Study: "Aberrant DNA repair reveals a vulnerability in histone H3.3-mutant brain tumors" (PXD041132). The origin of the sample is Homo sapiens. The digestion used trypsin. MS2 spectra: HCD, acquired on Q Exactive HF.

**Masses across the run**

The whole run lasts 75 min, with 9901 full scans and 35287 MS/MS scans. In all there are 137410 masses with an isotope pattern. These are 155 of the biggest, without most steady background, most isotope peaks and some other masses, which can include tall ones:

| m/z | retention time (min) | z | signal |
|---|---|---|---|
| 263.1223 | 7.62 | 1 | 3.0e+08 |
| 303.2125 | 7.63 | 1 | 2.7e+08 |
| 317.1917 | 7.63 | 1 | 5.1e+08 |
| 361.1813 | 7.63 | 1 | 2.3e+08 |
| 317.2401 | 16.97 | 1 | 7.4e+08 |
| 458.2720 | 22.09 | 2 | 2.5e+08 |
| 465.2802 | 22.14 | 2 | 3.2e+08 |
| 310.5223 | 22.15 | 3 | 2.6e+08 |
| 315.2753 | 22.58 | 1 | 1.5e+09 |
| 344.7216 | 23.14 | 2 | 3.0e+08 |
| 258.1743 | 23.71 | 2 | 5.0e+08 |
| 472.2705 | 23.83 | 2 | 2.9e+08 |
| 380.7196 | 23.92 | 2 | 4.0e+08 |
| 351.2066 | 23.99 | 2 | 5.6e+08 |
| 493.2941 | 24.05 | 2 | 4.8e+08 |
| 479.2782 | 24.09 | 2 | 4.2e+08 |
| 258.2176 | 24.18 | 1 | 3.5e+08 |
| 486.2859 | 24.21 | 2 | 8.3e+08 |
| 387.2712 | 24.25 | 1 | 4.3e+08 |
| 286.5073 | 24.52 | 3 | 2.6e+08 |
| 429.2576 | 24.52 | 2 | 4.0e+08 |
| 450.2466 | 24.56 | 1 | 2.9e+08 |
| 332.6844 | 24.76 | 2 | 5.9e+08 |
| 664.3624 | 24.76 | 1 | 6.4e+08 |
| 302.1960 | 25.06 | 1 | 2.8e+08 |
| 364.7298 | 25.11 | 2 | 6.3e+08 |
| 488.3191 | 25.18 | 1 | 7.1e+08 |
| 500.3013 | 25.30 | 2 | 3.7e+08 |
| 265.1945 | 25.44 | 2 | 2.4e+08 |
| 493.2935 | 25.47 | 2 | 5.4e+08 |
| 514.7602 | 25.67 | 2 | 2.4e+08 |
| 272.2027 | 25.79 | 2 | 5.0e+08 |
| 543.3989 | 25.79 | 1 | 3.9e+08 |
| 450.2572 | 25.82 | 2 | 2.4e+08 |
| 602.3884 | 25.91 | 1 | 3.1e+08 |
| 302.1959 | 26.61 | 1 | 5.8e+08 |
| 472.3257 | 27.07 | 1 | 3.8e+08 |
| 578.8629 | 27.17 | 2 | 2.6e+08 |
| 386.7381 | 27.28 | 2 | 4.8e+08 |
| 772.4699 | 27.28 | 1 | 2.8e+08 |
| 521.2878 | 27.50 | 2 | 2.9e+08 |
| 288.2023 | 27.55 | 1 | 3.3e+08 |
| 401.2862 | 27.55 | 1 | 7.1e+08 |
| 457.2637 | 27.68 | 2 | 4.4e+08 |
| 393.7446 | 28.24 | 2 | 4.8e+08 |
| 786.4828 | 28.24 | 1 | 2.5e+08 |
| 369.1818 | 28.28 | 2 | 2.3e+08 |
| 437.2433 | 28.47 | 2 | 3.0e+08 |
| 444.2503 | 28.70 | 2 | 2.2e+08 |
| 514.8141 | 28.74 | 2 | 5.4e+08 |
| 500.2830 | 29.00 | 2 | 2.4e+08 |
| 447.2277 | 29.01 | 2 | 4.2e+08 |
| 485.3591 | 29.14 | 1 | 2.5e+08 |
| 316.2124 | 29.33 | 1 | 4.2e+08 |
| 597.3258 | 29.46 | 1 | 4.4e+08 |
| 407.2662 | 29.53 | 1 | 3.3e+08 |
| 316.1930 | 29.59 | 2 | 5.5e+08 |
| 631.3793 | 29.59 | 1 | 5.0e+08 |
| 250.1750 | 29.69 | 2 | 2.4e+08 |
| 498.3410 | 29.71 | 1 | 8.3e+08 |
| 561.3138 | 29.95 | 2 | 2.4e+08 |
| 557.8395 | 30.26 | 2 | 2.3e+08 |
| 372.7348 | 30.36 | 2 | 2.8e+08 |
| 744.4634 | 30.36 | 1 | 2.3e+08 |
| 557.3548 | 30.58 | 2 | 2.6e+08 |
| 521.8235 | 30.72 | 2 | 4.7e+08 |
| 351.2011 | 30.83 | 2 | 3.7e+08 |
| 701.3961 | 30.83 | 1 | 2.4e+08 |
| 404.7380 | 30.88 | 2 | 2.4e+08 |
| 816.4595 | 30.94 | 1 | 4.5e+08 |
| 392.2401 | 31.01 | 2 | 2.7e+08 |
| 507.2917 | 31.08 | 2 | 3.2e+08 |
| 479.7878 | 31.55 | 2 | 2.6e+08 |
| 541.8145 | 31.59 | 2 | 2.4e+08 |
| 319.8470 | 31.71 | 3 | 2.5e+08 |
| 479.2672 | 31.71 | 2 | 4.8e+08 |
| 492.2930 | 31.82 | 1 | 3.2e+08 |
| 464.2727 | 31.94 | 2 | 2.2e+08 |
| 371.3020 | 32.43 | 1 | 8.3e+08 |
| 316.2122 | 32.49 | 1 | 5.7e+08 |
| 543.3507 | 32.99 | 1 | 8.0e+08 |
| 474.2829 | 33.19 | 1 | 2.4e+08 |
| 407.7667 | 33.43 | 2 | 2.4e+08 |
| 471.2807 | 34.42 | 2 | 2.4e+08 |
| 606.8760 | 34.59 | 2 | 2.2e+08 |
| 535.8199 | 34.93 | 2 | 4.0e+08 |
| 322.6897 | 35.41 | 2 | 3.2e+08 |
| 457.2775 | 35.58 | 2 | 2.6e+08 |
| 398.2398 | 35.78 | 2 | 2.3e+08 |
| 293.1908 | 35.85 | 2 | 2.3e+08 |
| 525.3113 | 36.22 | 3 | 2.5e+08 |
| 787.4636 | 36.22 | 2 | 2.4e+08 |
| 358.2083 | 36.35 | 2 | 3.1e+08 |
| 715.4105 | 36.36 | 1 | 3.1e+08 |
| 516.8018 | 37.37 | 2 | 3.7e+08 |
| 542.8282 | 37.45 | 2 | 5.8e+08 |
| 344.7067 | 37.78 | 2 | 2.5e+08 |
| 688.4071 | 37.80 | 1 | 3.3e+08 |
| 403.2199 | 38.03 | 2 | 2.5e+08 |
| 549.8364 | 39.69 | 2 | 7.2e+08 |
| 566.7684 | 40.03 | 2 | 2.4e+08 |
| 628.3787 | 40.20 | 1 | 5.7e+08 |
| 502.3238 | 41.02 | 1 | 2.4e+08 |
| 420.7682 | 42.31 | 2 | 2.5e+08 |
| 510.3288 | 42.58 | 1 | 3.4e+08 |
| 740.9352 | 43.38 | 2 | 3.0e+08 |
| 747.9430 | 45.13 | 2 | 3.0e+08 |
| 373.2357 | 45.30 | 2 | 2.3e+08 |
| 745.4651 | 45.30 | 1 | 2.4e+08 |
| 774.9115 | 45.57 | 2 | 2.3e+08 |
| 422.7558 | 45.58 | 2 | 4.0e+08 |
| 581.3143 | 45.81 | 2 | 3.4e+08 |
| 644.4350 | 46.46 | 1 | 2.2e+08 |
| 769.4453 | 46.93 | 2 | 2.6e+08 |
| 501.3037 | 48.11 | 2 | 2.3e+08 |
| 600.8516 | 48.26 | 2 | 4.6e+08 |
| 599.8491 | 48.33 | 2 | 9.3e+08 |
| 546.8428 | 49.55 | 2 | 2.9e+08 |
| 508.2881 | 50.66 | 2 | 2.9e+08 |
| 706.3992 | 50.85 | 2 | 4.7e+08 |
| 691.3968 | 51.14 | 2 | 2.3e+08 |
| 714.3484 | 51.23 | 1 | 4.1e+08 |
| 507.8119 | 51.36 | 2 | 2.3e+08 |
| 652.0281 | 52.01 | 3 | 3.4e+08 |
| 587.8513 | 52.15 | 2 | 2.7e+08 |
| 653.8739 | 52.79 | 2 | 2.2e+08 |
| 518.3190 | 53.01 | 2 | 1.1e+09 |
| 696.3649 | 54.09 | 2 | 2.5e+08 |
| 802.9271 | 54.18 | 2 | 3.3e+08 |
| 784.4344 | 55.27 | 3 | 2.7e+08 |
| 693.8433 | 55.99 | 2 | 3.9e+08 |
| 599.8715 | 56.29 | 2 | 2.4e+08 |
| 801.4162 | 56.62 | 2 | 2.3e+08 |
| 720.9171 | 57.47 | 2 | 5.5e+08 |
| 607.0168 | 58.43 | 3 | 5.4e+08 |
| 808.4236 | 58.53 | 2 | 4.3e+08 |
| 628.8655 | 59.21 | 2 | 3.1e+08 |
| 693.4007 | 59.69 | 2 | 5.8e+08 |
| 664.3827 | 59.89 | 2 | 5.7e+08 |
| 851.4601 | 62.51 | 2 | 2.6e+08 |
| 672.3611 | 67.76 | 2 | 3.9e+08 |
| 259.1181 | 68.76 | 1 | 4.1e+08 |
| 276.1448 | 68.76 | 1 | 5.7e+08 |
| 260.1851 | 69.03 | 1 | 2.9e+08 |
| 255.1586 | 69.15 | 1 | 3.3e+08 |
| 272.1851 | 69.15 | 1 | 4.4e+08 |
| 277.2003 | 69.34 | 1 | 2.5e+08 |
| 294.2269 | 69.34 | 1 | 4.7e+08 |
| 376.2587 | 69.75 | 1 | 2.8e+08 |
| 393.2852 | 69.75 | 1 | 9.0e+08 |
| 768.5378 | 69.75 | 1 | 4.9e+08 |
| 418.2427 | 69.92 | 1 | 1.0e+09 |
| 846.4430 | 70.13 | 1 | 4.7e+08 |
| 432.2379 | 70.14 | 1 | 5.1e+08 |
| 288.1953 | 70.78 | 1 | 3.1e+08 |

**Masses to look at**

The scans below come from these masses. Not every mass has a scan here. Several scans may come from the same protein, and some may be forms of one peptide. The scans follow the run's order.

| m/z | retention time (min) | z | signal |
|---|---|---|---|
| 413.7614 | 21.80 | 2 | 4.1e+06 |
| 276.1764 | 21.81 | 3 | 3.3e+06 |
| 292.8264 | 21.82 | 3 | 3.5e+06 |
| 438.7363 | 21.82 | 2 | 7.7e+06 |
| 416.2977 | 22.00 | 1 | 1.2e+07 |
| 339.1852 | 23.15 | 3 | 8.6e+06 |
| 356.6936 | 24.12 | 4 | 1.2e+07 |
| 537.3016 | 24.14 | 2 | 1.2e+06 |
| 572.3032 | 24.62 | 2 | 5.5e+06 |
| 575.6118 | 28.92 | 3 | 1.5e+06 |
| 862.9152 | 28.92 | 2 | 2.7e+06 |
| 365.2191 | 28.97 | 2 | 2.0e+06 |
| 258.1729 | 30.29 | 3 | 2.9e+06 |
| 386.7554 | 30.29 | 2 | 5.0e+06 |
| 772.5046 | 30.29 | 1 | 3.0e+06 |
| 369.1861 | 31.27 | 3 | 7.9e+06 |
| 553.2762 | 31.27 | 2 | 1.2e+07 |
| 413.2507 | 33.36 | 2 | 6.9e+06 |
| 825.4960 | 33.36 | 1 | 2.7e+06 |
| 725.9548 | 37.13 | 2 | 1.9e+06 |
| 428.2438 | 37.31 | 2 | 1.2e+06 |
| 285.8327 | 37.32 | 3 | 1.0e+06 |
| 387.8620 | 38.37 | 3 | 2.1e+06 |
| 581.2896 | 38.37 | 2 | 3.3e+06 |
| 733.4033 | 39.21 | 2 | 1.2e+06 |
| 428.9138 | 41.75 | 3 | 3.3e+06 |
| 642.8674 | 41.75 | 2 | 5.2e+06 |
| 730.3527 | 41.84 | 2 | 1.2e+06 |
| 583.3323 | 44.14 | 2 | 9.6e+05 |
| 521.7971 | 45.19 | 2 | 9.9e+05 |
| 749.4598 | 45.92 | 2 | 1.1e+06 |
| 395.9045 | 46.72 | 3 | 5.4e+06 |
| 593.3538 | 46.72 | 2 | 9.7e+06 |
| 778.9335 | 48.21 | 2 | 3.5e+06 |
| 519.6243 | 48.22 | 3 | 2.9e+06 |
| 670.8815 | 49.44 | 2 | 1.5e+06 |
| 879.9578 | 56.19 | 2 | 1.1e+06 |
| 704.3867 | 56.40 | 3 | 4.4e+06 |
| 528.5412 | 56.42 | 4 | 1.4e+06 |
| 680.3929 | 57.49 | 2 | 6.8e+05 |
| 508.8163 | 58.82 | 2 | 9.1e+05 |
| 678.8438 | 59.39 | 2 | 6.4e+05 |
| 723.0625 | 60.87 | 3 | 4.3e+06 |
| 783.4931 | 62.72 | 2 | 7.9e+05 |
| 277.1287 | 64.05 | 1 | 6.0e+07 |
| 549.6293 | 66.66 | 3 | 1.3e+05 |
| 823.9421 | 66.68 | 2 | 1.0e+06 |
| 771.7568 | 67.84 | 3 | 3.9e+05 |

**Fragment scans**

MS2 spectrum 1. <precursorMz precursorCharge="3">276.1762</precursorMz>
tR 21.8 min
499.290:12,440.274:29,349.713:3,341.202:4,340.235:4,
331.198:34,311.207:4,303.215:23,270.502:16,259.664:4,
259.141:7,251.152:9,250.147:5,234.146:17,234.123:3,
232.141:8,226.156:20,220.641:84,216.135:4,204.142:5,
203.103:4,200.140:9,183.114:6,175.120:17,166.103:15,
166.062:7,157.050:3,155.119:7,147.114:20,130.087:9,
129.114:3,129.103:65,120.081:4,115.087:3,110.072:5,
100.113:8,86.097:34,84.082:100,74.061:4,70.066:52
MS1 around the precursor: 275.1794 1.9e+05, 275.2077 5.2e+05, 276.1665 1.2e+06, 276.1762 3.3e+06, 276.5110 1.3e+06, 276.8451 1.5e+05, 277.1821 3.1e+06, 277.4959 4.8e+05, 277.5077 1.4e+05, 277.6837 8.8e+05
Proposed peptide: KAKPAPSK, probability 99%
Source protein: Activator of 90 kDa heat shock protein ATPase homolog 1 (AHSA1, O95433)
Assigned peaks:
70.066 Imm-P
74.061 y1++
84.082 Imm-K-NH3
129.103 y1-H2O
130.087 y1-NH3
147.114 y1
166.103 y3++
183.114 b2-NH3
200.140 b2
204.142 b4-H2O++
216.135 y2-H2O
234.146 y2
250.147 y5++
270.502 precursor-NH3+++
311.207 b3-NH3
331.198 y3
341.202 y7-NH3++
349.713 y7++
499.290 y5

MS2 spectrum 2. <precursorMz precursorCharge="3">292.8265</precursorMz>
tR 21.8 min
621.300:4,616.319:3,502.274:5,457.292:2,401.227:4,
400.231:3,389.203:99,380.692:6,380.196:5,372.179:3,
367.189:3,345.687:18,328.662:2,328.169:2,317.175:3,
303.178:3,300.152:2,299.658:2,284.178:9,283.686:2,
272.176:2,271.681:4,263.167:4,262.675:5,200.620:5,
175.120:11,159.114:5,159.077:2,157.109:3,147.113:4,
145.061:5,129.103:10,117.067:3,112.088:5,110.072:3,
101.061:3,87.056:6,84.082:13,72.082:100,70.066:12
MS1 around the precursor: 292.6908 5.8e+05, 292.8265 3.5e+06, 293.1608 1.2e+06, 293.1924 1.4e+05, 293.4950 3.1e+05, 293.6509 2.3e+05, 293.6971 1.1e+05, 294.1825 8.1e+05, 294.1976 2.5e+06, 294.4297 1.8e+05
Proposed peptide: VSGNTSRR, probability 99%
Source protein: Heterogeneous nuclear ribonucleoproteins C1/C2 (HNRNPC, P07910)
Assigned peaks:
72.082 Imm-V
87.056 Imm-N
112.088 Imm-R-NH3
117.067 internal SG-CO
145.061 internal SG
157.109 y1-H2O
159.114 a2
175.120 y1
317.175 y5++
345.687 y6++
380.196 y7-H2O++
380.692 y7-NH3++
389.203 y7++
401.227 y3-NH3
502.274 y4-NH3
616.319 y5-NH3

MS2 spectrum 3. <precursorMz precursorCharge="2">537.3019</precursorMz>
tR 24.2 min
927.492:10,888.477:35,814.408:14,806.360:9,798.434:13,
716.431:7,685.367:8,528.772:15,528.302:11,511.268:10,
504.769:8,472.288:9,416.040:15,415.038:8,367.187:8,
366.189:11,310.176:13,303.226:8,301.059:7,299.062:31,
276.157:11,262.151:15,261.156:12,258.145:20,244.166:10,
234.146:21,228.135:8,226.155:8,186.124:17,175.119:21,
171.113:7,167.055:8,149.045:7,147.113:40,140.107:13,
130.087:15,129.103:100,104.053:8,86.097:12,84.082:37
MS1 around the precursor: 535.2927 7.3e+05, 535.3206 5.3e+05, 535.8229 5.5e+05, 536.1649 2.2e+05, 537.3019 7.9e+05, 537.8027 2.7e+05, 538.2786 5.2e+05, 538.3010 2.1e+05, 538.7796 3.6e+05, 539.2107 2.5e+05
Proposed peptide: GKGDKAQIEK, probability 99%
Source protein: 60 kDa heat shock protein, mitochondrial (HSPD1, P10809)
Assigned peaks:
84.082 Imm-K-NH3
86.097 Imm-L/I
129.103 y1-H2O
130.087 y1-NH3
147.113 y1
186.124 b2
258.145 y2-H2O
276.157 y2
528.302 precursor-H2O++
685.367 b7
716.431 y6
888.477 y8
927.492 b9

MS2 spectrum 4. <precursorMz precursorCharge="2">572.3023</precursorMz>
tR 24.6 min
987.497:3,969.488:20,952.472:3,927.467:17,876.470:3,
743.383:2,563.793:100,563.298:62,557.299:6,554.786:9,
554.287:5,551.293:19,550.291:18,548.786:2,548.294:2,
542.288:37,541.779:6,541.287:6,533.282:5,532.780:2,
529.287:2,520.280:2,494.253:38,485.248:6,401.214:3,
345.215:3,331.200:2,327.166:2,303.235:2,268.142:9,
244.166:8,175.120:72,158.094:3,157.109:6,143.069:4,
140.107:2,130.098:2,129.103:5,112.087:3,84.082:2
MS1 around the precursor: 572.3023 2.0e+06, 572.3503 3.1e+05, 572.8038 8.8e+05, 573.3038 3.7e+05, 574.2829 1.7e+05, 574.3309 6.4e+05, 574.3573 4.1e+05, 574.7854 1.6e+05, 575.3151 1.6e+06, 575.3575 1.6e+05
Proposed peptide: [Gln->pyro-Glu]-QRVSGNTSRR, probability 60%
Source protein: Heterogeneous nuclear ribonucleoproteins C1/C2 (HNRNPC, P07910), if the peptide is right
Assigned peaks:
112.087 Imm-R-NH3
157.109 y1-H2O
158.094 y1-NH3
175.120 y1
268.142 b2
485.248 b9++
563.298 precursor-H2O++
563.793 precursor-NH3++
876.470 y8
969.488 b9

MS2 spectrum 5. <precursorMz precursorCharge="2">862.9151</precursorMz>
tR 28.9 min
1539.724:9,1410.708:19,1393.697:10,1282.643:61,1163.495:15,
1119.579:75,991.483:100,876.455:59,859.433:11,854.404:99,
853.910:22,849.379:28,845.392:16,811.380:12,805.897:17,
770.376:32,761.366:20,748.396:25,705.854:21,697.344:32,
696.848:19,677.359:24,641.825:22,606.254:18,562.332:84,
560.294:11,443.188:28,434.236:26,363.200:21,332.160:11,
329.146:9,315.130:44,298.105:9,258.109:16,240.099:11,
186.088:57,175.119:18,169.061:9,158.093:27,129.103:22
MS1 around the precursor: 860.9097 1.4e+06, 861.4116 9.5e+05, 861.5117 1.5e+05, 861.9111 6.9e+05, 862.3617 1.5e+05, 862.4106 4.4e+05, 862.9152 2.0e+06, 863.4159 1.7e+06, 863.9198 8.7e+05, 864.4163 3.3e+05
Proposed peptide: NAEQYKDQADKASTR, probability 99%
Source protein: Myosin-9 (MYH9, P35579)
Assigned peaks:
158.093 a2
169.061 b2-NH3
175.119 y1
186.088 b2
240.099 internal EQ-H2O
258.109 internal EQ
298.105 b3-NH3
315.130 b3
329.146 internal AEQ
363.200 y3
434.236 y4
443.188 b4
560.294 y10++
562.332 y5
606.254 b5
641.825 y11++
677.359 y6
696.848 y12-H2O++
697.344 y12-NH3++
705.854 y12++
748.396 y7
761.366 y13-H2O++
770.376 y13++
805.897 y14++
849.379 b7
853.910 precursor-H2O++
854.404 precursor-NH3++
859.433 y8-NH3
876.455 y8
991.483 y9
1119.579 y10
1163.495 b10
1282.643 y11
1410.708 y12

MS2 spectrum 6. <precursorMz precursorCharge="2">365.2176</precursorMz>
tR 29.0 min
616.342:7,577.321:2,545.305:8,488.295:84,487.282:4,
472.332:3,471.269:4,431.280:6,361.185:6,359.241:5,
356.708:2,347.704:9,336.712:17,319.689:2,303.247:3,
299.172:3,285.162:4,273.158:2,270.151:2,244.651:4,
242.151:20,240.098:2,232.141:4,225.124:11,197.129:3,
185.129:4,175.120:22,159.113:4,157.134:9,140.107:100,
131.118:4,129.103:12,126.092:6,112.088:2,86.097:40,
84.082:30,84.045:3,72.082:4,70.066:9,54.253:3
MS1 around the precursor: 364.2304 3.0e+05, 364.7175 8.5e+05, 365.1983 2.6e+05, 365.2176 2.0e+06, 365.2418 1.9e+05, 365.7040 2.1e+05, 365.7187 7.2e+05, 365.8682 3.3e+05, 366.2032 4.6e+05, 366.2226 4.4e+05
Proposed peptide: LAALEGR, probability 95%
Source protein: Pentraxin-4 (PTX4, Q96A99)
Assigned peaks:
84.045 Imm-E-H2O
86.097 Imm-L/I
112.088 Imm-R-NH3
157.134 a2
175.120 y1
185.129 b2
232.141 y2
273.158 y5++
356.708 precursor-NH3++
361.185 y3
545.305 y5
616.342 y6

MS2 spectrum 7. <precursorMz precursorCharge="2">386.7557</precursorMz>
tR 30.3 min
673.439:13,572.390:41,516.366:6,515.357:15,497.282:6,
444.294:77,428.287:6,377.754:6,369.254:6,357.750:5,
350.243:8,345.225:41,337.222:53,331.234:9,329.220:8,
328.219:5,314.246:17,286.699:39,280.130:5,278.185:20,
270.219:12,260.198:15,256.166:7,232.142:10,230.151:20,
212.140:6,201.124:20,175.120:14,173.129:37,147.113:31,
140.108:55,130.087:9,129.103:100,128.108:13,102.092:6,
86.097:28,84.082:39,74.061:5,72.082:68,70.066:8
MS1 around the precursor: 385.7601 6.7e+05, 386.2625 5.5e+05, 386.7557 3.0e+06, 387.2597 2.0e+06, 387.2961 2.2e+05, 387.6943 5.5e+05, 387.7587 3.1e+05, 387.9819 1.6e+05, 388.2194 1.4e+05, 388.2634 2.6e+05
Proposed peptide: VTKVLGR, probability 99%
Source protein: Small ribosomal subunit protein eS28 (RPS28, P62857)
Assigned peaks:
72.082 Imm-V
74.061 Imm-T
84.082 Imm-K-NH3
86.097 Imm-L/I
173.129 a2
175.120 y1
201.124 b2
212.140 internal TK-H2O
230.151 internal TK
232.142 y2
278.185 y5-NH3++
286.699 y5++
328.219 y6-H2O++
329.220 b3
337.222 y6++
345.225 y3
377.754 precursor-H2O++
428.287 b4
444.294 y4
572.390 y5
673.439 y6

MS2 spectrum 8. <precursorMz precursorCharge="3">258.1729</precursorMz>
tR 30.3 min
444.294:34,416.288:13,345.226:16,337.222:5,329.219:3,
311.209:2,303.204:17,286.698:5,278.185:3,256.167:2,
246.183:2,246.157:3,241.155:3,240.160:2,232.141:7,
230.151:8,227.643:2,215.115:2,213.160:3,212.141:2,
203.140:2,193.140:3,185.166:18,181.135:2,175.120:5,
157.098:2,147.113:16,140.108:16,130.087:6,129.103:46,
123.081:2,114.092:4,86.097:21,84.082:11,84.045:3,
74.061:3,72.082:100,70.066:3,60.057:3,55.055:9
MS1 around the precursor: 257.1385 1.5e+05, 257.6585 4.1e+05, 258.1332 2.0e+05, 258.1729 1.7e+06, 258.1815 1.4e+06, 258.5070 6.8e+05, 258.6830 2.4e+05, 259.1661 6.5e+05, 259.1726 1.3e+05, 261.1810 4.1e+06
Same neutral mass as scan 7, at another charge and at about the same time. Shared peaks include scan 7's b3, y1, y2, y3, y4, y5++ and y6++.
Proposed peptide: VTKVLGR, probability 99%
Source protein: Small ribosomal subunit protein eS28 (RPS28, P62857)
Assigned peaks:
72.082 Imm-V
74.061 Imm-T
84.082 Imm-K-NH3
86.097 Imm-L/I
175.120 y1
185.166 internal VL-CO
212.141 internal TK-H2O
213.160 internal VL
215.115 y2-NH3
230.151 internal TK
232.141 y2
278.185 y5-NH3++
286.698 y5++
311.209 b3-H2O
329.219 b3
337.222 y6++
345.226 y3
444.294 y4

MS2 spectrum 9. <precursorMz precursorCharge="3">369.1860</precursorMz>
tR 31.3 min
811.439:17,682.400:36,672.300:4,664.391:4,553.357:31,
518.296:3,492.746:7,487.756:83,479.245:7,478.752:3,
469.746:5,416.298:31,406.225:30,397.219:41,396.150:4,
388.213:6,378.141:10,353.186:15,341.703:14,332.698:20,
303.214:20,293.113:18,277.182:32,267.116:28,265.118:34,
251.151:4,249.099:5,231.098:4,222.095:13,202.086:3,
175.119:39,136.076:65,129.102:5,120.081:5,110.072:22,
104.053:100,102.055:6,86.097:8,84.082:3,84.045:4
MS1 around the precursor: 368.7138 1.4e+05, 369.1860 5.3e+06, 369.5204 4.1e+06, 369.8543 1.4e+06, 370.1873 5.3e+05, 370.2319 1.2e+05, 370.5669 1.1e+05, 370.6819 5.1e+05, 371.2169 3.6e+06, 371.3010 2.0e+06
Proposed peptide: MYEEHLKR, probability 99%
Source protein: Enhancer of rudimentary homolog (ERH, P84090)
Assigned peaks:
84.045 Imm-E-H2O
84.082 Imm-K-NH3
86.097 Imm-L/I
102.055 Imm-E
104.053 Imm-M
110.072 Imm-H
136.076 Imm-Y
175.119 y1
251.151 internal HL
265.118 internal YE-CO
267.116 a2
277.182 y4++
293.113 internal YE
303.214 y2
332.698 y5-H2O++
341.703 y5++
378.141 internal EEH-H2O
396.150 internal EEH
397.219 y6-H2O++
406.225 y6++
416.298 y3
478.752 y7-H2O++
479.245 y7-NH3++
487.756 y7++
553.357 y4
664.391 y5-H2O
682.400 y5
811.439 y6

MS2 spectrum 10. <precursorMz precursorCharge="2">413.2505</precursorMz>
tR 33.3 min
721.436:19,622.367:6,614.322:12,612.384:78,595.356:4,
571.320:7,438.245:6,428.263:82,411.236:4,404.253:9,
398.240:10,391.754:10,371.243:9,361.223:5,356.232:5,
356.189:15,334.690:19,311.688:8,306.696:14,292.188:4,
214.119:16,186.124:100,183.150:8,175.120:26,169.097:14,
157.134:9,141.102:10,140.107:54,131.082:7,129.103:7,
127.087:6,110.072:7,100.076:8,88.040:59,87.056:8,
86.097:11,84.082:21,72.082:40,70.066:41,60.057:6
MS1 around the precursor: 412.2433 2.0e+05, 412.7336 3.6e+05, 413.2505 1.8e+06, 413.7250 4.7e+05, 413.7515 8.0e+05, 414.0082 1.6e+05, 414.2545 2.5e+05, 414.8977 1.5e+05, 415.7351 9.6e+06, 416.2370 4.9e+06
Proposed peptide: NVK[Propionyl]GPVR, probability 90%
Source protein: Small ribosomal subunit protein eS28 (RPS28, P62857)
Assigned peaks:
70.066 Imm-P
72.082 Imm-V
87.056 a1
175.120 y1
186.124 a2
214.119 b2
306.696 y5++
356.232 y6++
371.243 y3
398.240 b3
411.236 y4-NH3
428.263 y4
595.356 y5-NH3
612.384 y5

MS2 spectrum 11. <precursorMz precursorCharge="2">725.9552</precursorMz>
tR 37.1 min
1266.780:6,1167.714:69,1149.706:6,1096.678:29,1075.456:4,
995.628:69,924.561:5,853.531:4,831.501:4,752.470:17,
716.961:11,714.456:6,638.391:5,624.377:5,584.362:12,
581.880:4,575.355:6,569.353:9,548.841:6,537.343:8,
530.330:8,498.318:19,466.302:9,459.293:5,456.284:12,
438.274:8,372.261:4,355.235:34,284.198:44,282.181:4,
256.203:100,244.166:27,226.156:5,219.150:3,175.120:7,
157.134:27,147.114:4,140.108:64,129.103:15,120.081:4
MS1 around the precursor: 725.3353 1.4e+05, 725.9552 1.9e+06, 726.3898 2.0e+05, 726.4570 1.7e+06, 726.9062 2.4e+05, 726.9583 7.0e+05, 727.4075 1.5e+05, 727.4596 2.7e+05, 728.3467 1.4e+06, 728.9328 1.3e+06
Proposed peptide: unidentified

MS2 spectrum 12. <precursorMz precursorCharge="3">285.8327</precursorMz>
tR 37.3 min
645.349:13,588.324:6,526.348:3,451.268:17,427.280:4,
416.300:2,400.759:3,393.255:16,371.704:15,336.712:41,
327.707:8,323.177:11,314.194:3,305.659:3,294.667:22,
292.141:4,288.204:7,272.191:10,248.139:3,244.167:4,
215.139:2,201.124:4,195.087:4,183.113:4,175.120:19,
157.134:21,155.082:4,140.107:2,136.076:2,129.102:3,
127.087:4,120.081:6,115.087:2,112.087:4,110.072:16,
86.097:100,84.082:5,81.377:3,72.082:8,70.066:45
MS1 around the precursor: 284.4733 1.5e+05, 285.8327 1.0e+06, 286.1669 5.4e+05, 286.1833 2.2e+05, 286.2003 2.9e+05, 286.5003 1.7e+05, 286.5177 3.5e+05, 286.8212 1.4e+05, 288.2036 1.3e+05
Proposed peptide: LPGHYLR, probability 99%
Source protein: Large ribosomal subunit protein bL28m (MRPL28, Q13084)
Assigned peaks:
70.066 Imm-P
86.097 Imm-L/I
110.072 Imm-H
112.087 Imm-R-NH3
127.087 internal PG-CO
136.076 Imm-Y
155.082 internal PG
175.120 y1
195.087 internal GH
248.139 y6+++
288.204 y2
292.141 internal PGH
294.667 y4++
323.177 y5++
371.704 y6++
451.268 y3
588.324 y4
645.349 y5

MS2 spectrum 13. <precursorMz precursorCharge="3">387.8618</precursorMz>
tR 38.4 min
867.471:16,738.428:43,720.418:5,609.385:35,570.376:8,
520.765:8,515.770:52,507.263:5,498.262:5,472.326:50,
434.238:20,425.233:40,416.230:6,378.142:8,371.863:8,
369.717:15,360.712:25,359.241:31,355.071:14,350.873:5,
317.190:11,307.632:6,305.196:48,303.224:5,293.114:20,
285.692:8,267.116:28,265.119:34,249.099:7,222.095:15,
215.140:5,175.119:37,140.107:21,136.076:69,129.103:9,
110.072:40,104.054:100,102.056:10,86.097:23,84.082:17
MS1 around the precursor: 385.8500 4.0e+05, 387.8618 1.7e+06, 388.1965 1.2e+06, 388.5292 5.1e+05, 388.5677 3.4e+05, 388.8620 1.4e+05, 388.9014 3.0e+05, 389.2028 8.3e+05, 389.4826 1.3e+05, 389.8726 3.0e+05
Compared with scan 9, this peptide measures about 56.03 Da heavier. Shared peaks include that scan's y1. Moved by the same mass, divided by the ion's charge: scan 9's y2 to 359.241, y3 to 472.326, y4 to 609.385, y4++ to 305.196, y5 to 738.428.
Proposed peptide: MYEEHLK[Propionyl]R, probability 90%
Source protein: Enhancer of rudimentary homolog (ERH, P84090)
Assigned peaks:
86.097 Imm-L/I
102.056 Imm-E
104.054 Imm-M
110.072 Imm-H
136.076 Imm-Y
175.119 y1
265.119 internal YE-CO
267.116 a2
293.114 internal YE
305.196 y4++
359.241 y2
360.712 y5-H2O++
369.717 y5++
425.233 y6-H2O++
434.238 y6++
472.326 y3
507.263 y7-NH3++
515.770 y7++
609.385 y4
720.418 y5-H2O
738.428 y5
867.471 y6

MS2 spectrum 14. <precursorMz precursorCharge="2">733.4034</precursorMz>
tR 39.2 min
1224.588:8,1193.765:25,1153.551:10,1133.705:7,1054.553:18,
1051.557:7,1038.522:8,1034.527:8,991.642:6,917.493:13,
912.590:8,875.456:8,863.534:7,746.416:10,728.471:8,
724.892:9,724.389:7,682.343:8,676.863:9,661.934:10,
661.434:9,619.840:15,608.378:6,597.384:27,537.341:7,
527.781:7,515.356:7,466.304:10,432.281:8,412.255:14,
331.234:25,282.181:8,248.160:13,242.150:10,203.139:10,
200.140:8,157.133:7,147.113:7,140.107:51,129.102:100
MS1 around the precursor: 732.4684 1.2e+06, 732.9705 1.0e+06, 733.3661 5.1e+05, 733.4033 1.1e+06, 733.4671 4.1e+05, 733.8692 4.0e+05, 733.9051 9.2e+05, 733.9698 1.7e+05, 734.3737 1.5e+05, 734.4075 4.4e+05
Proposed peptide: LNK[Propionyl]HEENLK[Propionyl]TK, probability 90%
Source protein: Large ribosomal subunit protein uL29 (RPL35, P42766)
Assigned peaks:
129.102 y1-H2O
147.113 y1
200.140 a2
248.160 y2
412.255 b3
432.281 y3
527.781 y8++
619.840 y9++
676.863 y10++
724.892 precursor-NH3++
917.493 y7
1034.527 b8
1054.553 y8

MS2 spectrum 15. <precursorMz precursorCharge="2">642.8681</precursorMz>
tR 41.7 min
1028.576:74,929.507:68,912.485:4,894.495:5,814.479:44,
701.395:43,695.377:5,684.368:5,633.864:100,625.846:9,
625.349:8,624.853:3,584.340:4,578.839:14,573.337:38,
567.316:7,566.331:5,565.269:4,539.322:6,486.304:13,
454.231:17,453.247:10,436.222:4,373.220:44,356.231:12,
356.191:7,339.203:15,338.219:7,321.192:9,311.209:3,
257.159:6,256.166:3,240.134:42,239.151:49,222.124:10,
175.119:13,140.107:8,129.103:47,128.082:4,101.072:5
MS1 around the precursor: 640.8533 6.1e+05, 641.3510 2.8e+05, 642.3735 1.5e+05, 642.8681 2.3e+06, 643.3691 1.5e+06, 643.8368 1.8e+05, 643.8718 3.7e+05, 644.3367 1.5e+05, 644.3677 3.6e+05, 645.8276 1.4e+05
Proposed peptide: QKVDLQSLPTR, probability 99%
Source protein: Protein dpy-30 homolog (DPY30, Q9C005)
Assigned peaks:
101.072 a1
175.119 y1
239.151 b2-H2O
240.134 b2-NH3
257.159 b2
338.219 b3-H2O
339.203 b3-NH3
356.191 y3-NH3
356.231 b3
373.220 y3
453.247 b4-H2O
454.231 b4-NH3
486.304 y4
566.331 b5-H2O
567.316 b5-NH3
573.337 y5
578.839 y10++
584.340 b5
633.864 precursor-H2O++
684.368 y6-NH3
695.377 b6-NH3
701.395 y6
814.479 y7
912.485 y8-NH3
929.507 y8
1028.576 y9

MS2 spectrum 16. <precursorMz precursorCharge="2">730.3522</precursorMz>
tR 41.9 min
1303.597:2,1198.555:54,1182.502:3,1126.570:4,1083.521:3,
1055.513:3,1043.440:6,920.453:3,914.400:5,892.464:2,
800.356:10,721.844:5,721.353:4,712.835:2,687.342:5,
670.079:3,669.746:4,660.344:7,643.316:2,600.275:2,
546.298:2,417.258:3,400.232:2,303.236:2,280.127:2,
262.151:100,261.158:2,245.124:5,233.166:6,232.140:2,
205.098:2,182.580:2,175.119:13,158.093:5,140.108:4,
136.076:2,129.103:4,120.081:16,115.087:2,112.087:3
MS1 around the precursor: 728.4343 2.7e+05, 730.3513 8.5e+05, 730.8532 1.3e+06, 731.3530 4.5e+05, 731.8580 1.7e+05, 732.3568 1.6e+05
Proposed peptide: FLRENPYYDSR, probability 99%
Source protein: Clathrin heavy chain 1 (CLTC, Q00610)
Assigned peaks:
112.087 Imm-R-NH3
120.081 Imm-F
136.076 Imm-Y
158.093 y1-NH3
175.119 y1
233.166 a2
245.124 y2-NH3
261.158 b2
262.151 y2
400.232 b3-NH3
417.258 b3
546.298 b4
600.275 y9++
643.316 b5-NH3
660.344 b5
721.353 precursor-H2O++
721.844 precursor-NH3++
800.356 y6
892.464 a7
914.400 y7
920.453 b7
1043.440 y8
1083.521 b8
1182.502 y9-NH3
1198.555 b9

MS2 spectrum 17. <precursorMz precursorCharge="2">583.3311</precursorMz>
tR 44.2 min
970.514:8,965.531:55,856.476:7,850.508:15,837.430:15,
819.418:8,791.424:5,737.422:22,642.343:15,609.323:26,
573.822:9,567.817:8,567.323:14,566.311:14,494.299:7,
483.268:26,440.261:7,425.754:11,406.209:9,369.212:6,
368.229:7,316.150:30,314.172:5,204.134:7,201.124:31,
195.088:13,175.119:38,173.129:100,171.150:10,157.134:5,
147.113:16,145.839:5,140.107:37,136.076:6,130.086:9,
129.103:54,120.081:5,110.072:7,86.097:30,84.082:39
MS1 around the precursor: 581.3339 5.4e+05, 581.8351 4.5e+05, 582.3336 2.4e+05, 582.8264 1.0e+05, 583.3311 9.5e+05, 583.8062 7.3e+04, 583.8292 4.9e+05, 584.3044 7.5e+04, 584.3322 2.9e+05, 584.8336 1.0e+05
Proposed peptide: SIDLKDK[Propionyl]YK, probability 90%
Source protein: 60 kDa heat shock protein, mitochondrial (HSPD1, P10809)
Assigned peaks:
84.082 Imm-K-NH3
86.097 Imm-L/I
129.103 y1-H2O
130.086 y1-NH3
136.076 Imm-Y
147.113 y1
173.129 a2
201.124 b2
316.150 b3
369.212 y5++
425.754 y6++
483.268 y7++
494.299 y3
609.323 y4
737.422 y5
850.508 y6
856.476 b7
965.531 y7

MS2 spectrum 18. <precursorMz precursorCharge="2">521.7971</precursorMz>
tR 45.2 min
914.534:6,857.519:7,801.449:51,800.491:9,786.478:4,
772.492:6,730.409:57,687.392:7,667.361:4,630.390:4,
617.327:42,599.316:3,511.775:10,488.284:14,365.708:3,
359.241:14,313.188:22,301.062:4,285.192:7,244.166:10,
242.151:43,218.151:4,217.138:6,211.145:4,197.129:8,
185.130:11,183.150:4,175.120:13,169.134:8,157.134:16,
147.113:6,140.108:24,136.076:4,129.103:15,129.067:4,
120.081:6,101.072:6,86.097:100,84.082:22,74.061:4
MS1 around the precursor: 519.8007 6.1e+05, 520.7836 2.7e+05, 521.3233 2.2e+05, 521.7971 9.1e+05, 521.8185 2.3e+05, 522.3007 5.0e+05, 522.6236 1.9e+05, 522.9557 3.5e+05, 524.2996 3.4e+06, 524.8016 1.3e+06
Proposed peptide: GALALEEK[Propionyl]R, probability 90%
Source protein: Myosin-9 (MYH9, P35579)
Assigned peaks:
86.097 Imm-L/I
101.072 a2
129.067 b2
157.134 internal AL-CO
175.120 y1
185.130 internal AL
242.151 b3
285.192 a4
313.188 b4
359.241 y2
365.708 y5++
488.284 y3
599.316 y4-H2O
617.327 y4
730.409 y5
801.449 y6
914.534 y7

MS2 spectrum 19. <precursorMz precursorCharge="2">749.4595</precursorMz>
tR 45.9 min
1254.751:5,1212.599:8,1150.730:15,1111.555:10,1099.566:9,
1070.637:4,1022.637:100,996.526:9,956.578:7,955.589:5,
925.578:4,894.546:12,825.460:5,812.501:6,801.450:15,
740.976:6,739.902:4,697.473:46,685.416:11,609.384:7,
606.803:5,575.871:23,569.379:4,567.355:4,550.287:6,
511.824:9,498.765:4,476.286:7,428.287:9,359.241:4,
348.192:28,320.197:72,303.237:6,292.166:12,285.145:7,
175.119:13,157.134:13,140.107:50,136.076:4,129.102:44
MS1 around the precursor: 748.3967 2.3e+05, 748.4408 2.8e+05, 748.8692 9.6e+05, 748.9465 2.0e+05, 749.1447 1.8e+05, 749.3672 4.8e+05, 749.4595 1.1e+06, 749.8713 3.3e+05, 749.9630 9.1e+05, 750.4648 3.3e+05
Proposed peptide: K[Propionyl]YKPLDLRPK[Propionyl]K, probability 55%
Source protein: Large ribosomal subunit protein uL29 (RPL35, P42766), if the peptide is right
Assigned peaks:
129.102 y1-H2O
136.076 Imm-Y
157.134 a1
292.166 internal YK
320.197 a2
348.192 b2
428.287 y3
476.286 b3
511.824 y8++
567.355 y4-NH3
575.871 y9++
697.473 y5
801.450 b6
812.501 y6
925.578 y7
1022.637 y8
1070.637 b8
1150.730 y9

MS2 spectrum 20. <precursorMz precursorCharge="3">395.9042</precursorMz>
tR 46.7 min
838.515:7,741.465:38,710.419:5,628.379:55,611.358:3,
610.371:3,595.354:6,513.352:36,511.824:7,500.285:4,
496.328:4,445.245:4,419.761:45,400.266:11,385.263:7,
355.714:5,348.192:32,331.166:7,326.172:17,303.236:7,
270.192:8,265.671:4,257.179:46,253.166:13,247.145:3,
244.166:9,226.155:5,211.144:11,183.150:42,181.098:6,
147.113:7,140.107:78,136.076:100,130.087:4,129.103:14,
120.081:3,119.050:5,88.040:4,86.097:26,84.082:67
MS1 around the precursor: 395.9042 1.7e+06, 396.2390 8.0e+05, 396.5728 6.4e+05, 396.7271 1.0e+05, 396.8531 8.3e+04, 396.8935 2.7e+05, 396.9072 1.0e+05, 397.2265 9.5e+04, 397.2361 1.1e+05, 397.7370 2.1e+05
Proposed peptide: YK[Propionyl]PLDLRPK, probability 90%
Source protein: Large ribosomal subunit protein uL29 (RPL35, P42766)
Assigned peaks:
84.082 Imm-K-NH3
86.097 Imm-L/I
88.040 Imm-D
129.103 y1-H2O
130.087 y1-NH3
136.076 Imm-Y
147.113 y1
183.150 internal PL-CO
211.144 internal PL
226.155 y2-H2O
244.166 y2
257.179 y4++
270.192 internal LR
326.172 internal PLD
331.166 b2-NH3
348.192 b2
400.266 y3
419.761 y7++
445.245 b3
496.328 y4-NH3
511.824 y8++
513.352 y4
595.354 internal PLDLR
610.371 y5-H2O
611.358 y5-NH3
628.379 y5
741.465 y6
838.515 y7

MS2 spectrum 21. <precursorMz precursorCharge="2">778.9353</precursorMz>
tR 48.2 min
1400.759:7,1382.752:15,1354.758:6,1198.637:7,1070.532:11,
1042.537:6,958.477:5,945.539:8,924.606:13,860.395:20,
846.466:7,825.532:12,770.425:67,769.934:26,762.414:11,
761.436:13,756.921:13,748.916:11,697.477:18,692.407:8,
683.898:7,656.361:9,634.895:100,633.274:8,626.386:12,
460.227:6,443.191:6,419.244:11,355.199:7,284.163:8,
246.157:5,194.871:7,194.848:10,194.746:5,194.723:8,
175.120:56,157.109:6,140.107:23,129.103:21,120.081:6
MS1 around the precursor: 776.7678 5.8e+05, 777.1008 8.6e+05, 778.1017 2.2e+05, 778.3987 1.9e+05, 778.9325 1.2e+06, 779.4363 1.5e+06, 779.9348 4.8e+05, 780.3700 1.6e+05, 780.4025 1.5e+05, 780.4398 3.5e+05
Proposed peptide: [Acetyl]-MDTSRVQPIKLAR, probability 99%
Source protein: Small ribosomal subunit protein eS28 (RPS28, P62857)
Assigned peaks:
157.109 y1-H2O
175.120 y1
246.157 y2
626.386 y11-NH3++
633.274 b5
634.895 y11++
656.361 b11++
683.898 y12-NH3++
692.407 y12++
697.477 y6
769.934 precursor-H2O++
770.425 precursor-NH3++
825.532 y7
860.395 b7
924.606 y8
1042.537 a9
1070.532 b9
1198.637 b10
1354.758 a12
1382.752 b12

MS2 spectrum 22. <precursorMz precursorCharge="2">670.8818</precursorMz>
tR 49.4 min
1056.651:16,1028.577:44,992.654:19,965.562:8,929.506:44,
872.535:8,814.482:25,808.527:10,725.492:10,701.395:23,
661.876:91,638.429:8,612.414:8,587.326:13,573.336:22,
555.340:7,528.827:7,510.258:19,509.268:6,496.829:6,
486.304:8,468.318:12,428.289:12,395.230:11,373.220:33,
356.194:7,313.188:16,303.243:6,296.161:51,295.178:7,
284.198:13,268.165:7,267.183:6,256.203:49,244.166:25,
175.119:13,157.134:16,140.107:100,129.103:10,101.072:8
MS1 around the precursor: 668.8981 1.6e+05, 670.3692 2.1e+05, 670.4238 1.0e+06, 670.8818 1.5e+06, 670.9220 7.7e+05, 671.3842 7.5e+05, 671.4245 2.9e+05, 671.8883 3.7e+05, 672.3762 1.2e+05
Compared with scan 15, the neutral mass is about 56.03 Da heavier. The peaks in common include scan 15's y1, y3, y4, y5, y6, y7, y8 and y9. Moved by the same mass: that scan's b2 to 313.188.
Proposed peptide: QK[Propionyl]VDLQSLPTR, probability 90%
Source protein: Protein dpy-30 homolog (DPY30, Q9C005)
Assigned peaks:
101.072 a1
175.119 y1
256.203 internal K[Propionyl]V-CO
284.198 internal K[Propionyl]V
295.178 b2-H2O
296.161 b2-NH3
313.188 b2
356.194 y3-NH3
373.220 y3
395.230 b3-NH3
486.304 y4
509.268 b4-H2O
510.258 b4-NH3
573.336 y5
661.876 precursor-H2O++
701.395 y6
814.482 y7
929.506 y8
1028.577 y9

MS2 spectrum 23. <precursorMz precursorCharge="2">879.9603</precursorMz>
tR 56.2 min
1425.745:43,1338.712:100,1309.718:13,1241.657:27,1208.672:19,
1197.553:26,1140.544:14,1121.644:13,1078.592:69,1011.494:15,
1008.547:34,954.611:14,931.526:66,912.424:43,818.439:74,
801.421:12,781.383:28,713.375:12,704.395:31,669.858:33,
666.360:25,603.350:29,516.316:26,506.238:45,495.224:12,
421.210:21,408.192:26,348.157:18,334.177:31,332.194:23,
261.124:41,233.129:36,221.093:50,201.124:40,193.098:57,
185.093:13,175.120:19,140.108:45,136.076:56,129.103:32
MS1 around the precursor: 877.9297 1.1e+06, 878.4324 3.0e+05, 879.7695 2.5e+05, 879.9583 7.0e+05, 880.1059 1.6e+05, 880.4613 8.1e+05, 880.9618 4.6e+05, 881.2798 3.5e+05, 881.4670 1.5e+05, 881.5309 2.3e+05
Proposed peptide: GYISPYFINTSK[Propionyl]GQK, probability 90%
Source protein: 60 kDa heat shock protein, mitochondrial (HSPD1, P10809)
Assigned peaks:
129.103 y1-H2O
136.076 Imm-Y
185.093 internal SP
193.098 a2
201.124 internal IS
221.093 b2
233.129 internal PY-CO
261.124 internal PY
332.194 y3
334.177 b3
348.157 internal SPY
408.192 internal PYF
421.210 b4
495.224 internal SPYF
516.316 y4
603.350 y5
669.858 y11++
704.395 y6
713.375 y12++
801.421 y7-NH3
818.439 y7
931.526 y8
1078.592 y9
1241.657 y10
1338.712 y11
1425.745 y12

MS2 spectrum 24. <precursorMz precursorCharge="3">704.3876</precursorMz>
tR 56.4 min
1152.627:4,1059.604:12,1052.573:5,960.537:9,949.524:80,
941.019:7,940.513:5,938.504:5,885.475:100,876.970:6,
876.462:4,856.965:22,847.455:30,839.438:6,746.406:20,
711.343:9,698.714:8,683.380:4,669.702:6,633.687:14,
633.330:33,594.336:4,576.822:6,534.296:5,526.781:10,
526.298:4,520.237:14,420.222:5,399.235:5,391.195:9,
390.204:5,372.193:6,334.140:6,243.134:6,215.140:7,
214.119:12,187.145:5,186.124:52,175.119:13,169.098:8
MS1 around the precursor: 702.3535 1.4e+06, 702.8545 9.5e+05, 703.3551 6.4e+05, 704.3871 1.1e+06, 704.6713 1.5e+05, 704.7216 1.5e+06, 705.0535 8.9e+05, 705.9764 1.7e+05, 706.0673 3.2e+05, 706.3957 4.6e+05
Against scan 10, this peptide measures about 1285.65 Da heavier. The peaks in common include that scan's b2 and y1. Moved by the same mass, divided by the ion's charge: that scan's y5++ to 949.524 (y17++ here).
Proposed peptide: NVKGPVREGDVLTLLESER, probability 99%
Source protein: Small ribosomal subunit protein eS28 (RPS28, P62857)
Assigned peaks:
175.119 y1
186.124 a2
187.145 internal LT-CO
214.119 b2
215.140 internal LT
243.134 internal LE
391.195 y3
399.235 b4
520.237 y4
526.781 b10++
683.380 b13++
698.714 precursor-NH3+++
746.406 y6
847.455 y7
856.965 y15++
876.462 y16-H2O++
876.970 y16-NH3++
885.475 y16++
940.513 y17-H2O++
941.019 y17-H2O++ 13C
949.524 y17++
960.537 y8
1059.604 y9

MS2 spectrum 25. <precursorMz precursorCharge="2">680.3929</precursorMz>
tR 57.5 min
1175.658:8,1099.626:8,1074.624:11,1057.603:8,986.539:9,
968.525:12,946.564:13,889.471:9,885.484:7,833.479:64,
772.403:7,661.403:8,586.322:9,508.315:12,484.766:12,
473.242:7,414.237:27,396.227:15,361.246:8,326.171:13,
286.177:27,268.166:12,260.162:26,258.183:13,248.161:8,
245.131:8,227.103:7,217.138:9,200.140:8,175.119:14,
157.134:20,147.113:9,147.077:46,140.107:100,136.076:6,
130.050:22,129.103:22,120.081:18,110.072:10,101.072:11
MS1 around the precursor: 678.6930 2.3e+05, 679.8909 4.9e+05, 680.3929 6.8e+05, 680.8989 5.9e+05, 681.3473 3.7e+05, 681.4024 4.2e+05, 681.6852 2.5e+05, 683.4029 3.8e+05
Proposed peptide: K[Propionyl]TQIPEVFLTK, probability 90%
Source protein: Vitamin D-binding protein (GC, Q3MHN5, Bos taurus), a common contaminant
Assigned peaks:
101.072 Imm-Q
120.081 Imm-F
129.103 y1-H2O
147.113 y1
157.134 a1
227.103 internal PE
248.161 y2
258.183 a2
268.166 b2-H2O
286.177 b2
326.171 internal PEV
361.246 y3
396.227 b3-H2O
414.237 b3
473.242 internal PEVF
508.315 y4
586.322 internal PEVFL
833.479 y7
946.564 y8
1057.603 y9-NH3
1074.624 y9

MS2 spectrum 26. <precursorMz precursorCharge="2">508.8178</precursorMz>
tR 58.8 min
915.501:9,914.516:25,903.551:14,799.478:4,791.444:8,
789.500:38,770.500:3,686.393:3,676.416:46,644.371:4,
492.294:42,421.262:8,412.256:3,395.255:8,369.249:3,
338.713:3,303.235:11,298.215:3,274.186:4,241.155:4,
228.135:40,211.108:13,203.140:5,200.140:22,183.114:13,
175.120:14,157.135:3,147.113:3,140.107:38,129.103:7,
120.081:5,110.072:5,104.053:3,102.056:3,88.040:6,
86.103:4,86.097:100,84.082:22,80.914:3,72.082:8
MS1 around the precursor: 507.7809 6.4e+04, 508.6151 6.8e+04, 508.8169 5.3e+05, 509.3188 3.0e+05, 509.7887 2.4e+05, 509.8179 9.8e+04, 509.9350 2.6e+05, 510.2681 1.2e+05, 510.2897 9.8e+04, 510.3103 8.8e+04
Proposed peptide: LNIK[Propionyl]AFVR, probability 90%
Source protein: Galectin-8 (LGALS8, O00214)
Assigned peaks:
72.082 Imm-V
86.097 Imm-L/I
120.081 Imm-F
175.120 y1
200.140 a2
211.108 b2-NH3
228.135 b2
274.186 y2
298.215 internal IK[Propionyl]
338.713 y5++
369.249 internal IK[Propionyl]A
395.255 y6++
412.256 internal NIK[Propionyl]
421.262 y3
492.294 y4
676.416 y5
789.500 y6
903.551 y7

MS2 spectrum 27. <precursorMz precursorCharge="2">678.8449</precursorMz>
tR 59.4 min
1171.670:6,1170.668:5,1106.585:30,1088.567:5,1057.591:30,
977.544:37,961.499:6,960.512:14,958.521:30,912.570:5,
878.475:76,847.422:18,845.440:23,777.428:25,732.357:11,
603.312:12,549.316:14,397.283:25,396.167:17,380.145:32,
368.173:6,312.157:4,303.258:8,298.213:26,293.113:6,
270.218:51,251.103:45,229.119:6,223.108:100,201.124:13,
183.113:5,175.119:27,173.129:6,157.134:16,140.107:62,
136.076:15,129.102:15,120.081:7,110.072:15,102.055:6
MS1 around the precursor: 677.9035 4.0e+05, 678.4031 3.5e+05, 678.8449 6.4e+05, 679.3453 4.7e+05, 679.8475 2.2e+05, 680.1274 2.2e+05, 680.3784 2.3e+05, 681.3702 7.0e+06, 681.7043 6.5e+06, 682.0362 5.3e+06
Proposed peptide: SYEVTVENFLR, probability 99%
Source protein: GPI-anchor transamidase (PIGK, Q92643)
Assigned peaks:
102.055 Imm-E
120.081 Imm-F
136.076 Imm-Y
173.129 internal VT-CO
175.119 y1
183.113 internal VT-H2O
201.124 internal VT
223.108 a2
229.119 internal EV
251.103 b2
293.113 internal YE
380.145 b3
549.316 y4
777.428 y6
878.475 y7
960.512 y8-NH3
977.544 y8
1088.567 y9-H2O
1106.585 y9

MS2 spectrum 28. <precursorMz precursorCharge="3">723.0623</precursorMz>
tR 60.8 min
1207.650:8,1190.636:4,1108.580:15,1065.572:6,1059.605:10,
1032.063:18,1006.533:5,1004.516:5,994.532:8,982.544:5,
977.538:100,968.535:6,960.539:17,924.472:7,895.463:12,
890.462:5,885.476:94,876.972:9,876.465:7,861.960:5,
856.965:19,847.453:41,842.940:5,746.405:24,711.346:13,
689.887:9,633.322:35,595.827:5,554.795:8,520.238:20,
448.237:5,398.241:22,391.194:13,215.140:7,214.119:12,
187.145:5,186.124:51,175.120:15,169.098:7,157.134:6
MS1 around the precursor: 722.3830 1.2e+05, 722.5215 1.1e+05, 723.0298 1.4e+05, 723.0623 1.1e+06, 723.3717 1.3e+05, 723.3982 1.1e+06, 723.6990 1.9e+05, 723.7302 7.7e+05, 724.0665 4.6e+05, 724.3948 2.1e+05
Compared with scan 24, the neutral mass is about 56.02 Da heavier. Recurring here: scan 24's y3, y4, y6, y7, y8, y9, y15++ and y16++. Moved by the same mass, divided by the ion's charge: that scan's b10++ to 554.795, y17++ to 977.538.
Proposed peptide: NVK[Propionyl]GPVREGDVLTLLESER, probability 90%
Source protein: Small ribosomal subunit protein eS28 (RPS28, P62857)
Assigned peaks:
175.120 y1
186.124 a2
187.145 internal LT-CO
214.119 b2
215.140 internal LT
391.194 y3
398.241 b3
520.238 y4
554.795 b10++
633.322 y5
746.405 y6
847.453 y7
856.965 y15++
876.465 y16-H2O++
876.972 y16-H2O++ 13C
885.476 y16++
960.539 y8
968.535 y17-H2O++
977.538 y17++
1059.605 y9
1108.580 b10
1207.650 b11

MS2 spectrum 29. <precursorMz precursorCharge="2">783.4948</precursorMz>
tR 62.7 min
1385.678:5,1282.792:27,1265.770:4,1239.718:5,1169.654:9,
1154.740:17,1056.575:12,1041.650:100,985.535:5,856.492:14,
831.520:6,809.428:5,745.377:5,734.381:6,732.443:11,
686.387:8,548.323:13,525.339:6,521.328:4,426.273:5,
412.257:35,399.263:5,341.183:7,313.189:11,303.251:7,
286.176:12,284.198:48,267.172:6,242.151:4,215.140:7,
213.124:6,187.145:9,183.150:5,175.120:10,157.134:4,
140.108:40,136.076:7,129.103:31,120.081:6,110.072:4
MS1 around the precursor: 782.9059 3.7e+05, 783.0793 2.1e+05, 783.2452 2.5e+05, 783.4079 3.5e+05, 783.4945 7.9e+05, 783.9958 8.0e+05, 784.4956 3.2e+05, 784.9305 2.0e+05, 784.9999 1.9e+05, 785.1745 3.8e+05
Proposed peptide: VK[Propionyl]QLPLVK[Propionyl]PYLR, probability 90%
Source protein: Clathrin heavy chain 1 (CLTC, Q00610)
Assigned peaks:
136.076 Imm-Y
175.120 y1
242.151 internal QL
267.172 b2-NH3
284.198 b2
313.189 internal K[Propionyl]Q
412.257 b3
426.273 internal K[Propionyl]QL
521.328 y8++
525.339 b4
548.323 y4
732.443 y5
1041.650 y8
1154.740 y9
1265.770 y10-NH3
1282.792 y10

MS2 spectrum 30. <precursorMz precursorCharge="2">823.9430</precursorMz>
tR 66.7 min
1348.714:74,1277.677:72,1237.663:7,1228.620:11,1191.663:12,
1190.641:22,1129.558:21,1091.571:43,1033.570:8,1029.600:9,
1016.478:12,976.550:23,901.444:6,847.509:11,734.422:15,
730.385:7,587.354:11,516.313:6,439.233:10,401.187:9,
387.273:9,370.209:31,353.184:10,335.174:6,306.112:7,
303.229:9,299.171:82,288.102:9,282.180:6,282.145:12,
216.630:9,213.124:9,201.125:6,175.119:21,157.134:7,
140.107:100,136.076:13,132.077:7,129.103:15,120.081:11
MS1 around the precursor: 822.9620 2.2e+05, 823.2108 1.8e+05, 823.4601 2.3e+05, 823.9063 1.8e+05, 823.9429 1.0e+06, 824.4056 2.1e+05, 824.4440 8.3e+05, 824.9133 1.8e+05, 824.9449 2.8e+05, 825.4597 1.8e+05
Proposed peptide: NK[Propionyl]ASVDELFAEIVR, probability 90%
Source protein: Ras-related protein Rap-2b (RAP2B, P61225)
Assigned peaks:
120.081 Imm-F
175.119 y1
282.145 b2-NH3
299.171 b2
353.184 b3-NH3
370.209 b3
387.273 y3
439.233 b4-H2O
516.313 y4
587.354 y5
734.422 y6
847.509 y7
976.550 y8
1091.571 y9
1190.641 y10
1277.677 y11
1348.714 y12

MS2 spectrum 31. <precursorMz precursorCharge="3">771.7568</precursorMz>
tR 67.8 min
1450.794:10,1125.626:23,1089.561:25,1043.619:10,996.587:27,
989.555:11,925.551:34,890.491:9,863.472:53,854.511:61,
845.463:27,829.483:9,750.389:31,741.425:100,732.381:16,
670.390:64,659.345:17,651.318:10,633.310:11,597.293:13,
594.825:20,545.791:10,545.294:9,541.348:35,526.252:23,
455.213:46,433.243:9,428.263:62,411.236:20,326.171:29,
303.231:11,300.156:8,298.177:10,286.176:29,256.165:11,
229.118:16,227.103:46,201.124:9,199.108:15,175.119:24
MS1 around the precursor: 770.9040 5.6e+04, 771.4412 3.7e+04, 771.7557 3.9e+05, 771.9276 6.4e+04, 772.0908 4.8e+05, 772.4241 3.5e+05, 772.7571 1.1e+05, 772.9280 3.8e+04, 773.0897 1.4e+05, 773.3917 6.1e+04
Proposed peptide: TK[Propionyl]FSMVLPEVEAALAEIPGVR, probability 85%
Source protein: Isochorismatase domain-containing protein 1 (ISOC1, Q96CN7)
Assigned peaks:
175.119 y1
199.108 internal PE-CO
201.124 internal EV-CO
227.103 internal PE
229.118 internal EV
256.165 internal AAL
286.176 b2
300.156 internal VEA
326.171 internal PEV
411.236 y4-NH3
428.263 y4
433.243 b3
455.213 internal PEVE
526.252 internal PEVEA
541.348 y5
545.294 b9++
545.791 b9++ 13C
594.825 b10++
597.293 internal PEVEAA
633.310 b5-H2O
651.318 b5
659.345 b11++
670.390 y6
732.381 b6-H2O
741.425 y7
750.389 b6
845.463 b7-H2O
854.511 y8
863.472 b7
925.551 y9
996.587 y10
1089.561 b9
1125.626 y11
1450.794 y14

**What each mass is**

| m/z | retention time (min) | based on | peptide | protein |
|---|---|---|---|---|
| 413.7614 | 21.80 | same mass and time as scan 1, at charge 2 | KAKPAPSK | AHSA1 |
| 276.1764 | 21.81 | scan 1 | KAKPAPSK | AHSA1 |
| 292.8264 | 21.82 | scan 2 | VSGNTSRR | HNRNPC |
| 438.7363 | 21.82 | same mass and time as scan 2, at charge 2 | VSGNTSRR | HNRNPC |
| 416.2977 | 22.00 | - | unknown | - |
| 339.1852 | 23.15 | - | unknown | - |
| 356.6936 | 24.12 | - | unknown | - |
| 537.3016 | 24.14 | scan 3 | GKGDKAQIEK | HSPD1 |
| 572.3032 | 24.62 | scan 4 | [Gln->pyro-Glu]-QRVSGNTSRR (uncertain) | HNRNPC, if the peptide is right |
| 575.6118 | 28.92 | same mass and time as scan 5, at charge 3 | NAEQYKDQADKASTR | MYH9 |
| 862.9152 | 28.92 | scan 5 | NAEQYKDQADKASTR | MYH9 |
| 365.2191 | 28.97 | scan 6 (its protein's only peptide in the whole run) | LAALEGR | PTX4 (rests on one peptide) |
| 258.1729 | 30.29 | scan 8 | VTKVLGR | RPS28 |
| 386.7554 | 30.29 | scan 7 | VTKVLGR | RPS28 |
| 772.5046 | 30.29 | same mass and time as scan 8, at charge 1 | VTKVLGR | RPS28 |
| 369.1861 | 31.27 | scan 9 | MYEEHLKR | ERH |
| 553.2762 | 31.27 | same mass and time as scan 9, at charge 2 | MYEEHLKR | ERH |
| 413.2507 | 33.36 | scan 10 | NVK[Propionyl]GPVR | RPS28 |
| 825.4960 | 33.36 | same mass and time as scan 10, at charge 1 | NVK[Propionyl]GPVR | RPS28 |
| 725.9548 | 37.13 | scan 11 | unknown | - |
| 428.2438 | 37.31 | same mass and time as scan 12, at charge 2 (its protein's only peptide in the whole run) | LPGHYLR | MRPL28 (rests on one peptide) |
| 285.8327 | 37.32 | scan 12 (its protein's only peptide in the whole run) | LPGHYLR | MRPL28 (rests on one peptide) |
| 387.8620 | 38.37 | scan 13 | MYEEHLK[Propionyl]R | ERH |
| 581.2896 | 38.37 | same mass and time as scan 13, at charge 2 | MYEEHLK[Propionyl]R | ERH |
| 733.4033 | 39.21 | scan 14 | LNK[Propionyl]HEENLK[Propionyl]TK | RPL35 |
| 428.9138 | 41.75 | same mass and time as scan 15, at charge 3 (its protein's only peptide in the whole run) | QKVDLQSLPTR | DPY30 (rests on one peptide) |
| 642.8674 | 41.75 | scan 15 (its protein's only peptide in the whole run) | QKVDLQSLPTR | DPY30 (rests on one peptide) |
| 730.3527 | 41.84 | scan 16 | FLRENPYYDSR | CLTC |
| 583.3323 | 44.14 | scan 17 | SIDLKDK[Propionyl]YK | HSPD1 |
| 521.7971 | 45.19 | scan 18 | GALALEEK[Propionyl]R | MYH9 |
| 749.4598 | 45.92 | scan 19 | K[Propionyl]YKPLDLRPK[Propionyl]K (uncertain) | RPL35, if the peptide is right |
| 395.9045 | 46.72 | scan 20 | YK[Propionyl]PLDLRPK | RPL35 |
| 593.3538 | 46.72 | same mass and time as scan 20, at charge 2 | YK[Propionyl]PLDLRPK | RPL35 |
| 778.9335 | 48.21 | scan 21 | [Acetyl]-MDTSRVQPIKLAR | RPS28 |
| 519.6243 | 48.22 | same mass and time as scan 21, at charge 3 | [Acetyl]-MDTSRVQPIKLAR | RPS28 |
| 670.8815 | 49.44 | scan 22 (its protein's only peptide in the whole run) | QK[Propionyl]VDLQSLPTR | DPY30 (rests on one peptide) |
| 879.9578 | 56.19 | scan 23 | GYISPYFINTSK[Propionyl]GQK | HSPD1 |
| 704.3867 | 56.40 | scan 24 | NVKGPVREGDVLTLLESER | RPS28 |
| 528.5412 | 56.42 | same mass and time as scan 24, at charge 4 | NVKGPVREGDVLTLLESER | RPS28 |
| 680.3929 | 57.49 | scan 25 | K[Propionyl]TQIPEVFLTK | GC of Bos taurus, a contaminant |
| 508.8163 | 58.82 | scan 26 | LNIK[Propionyl]AFVR | LGALS8 |
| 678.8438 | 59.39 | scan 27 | SYEVTVENFLR | PIGK |
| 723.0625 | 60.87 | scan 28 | NVK[Propionyl]GPVREGDVLTLLESER | RPS28 |
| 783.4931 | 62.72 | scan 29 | VK[Propionyl]QLPLVK[Propionyl]PYLR | CLTC |
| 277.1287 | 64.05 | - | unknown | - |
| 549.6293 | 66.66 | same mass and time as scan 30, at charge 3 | NK[Propionyl]ASVDELFAEIVR | RAP2B |
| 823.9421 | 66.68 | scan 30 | NK[Propionyl]ASVDELFAEIVR | RAP2B |
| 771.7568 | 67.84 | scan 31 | TK[Propionyl]FSMVLPEVEAALAEIPGVR | ISOC1 |

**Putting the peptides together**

- Scans 3, 17 and 23: 3 peptides of 60 kDa heat shock protein, mitochondrial (HSPD1, P10809). These scans cover residues 83-91, 222-236 and 360-369 of its 573 residues.
- Scans 5 and 18: 2 peptides of Myosin-9 (MYH9, P35579). These scans cover residues 1717-1725 and 1857-1871 of its 1960 residues.
- Scans 7, 8, 10, 21, 24 and 28: 4 peptides of Small ribosomal subunit protein eS28 (RPS28, P62857). These scans cover residues 1-20 and 45-63 of its 69 residues.
- Scans 14 and 20: 2 peptides of Large ribosomal subunit protein uL29 (RPL35, P42766). These scans cover residues 78-86 and 95-105 of its 123 residues. Scan 19 may belong here too.
- Scans 16 and 29: 2 peptides of Clathrin heavy chain 1 (CLTC, Q00610). These scans cover residues 893-903 and 1442-1453 of its 1675 residues.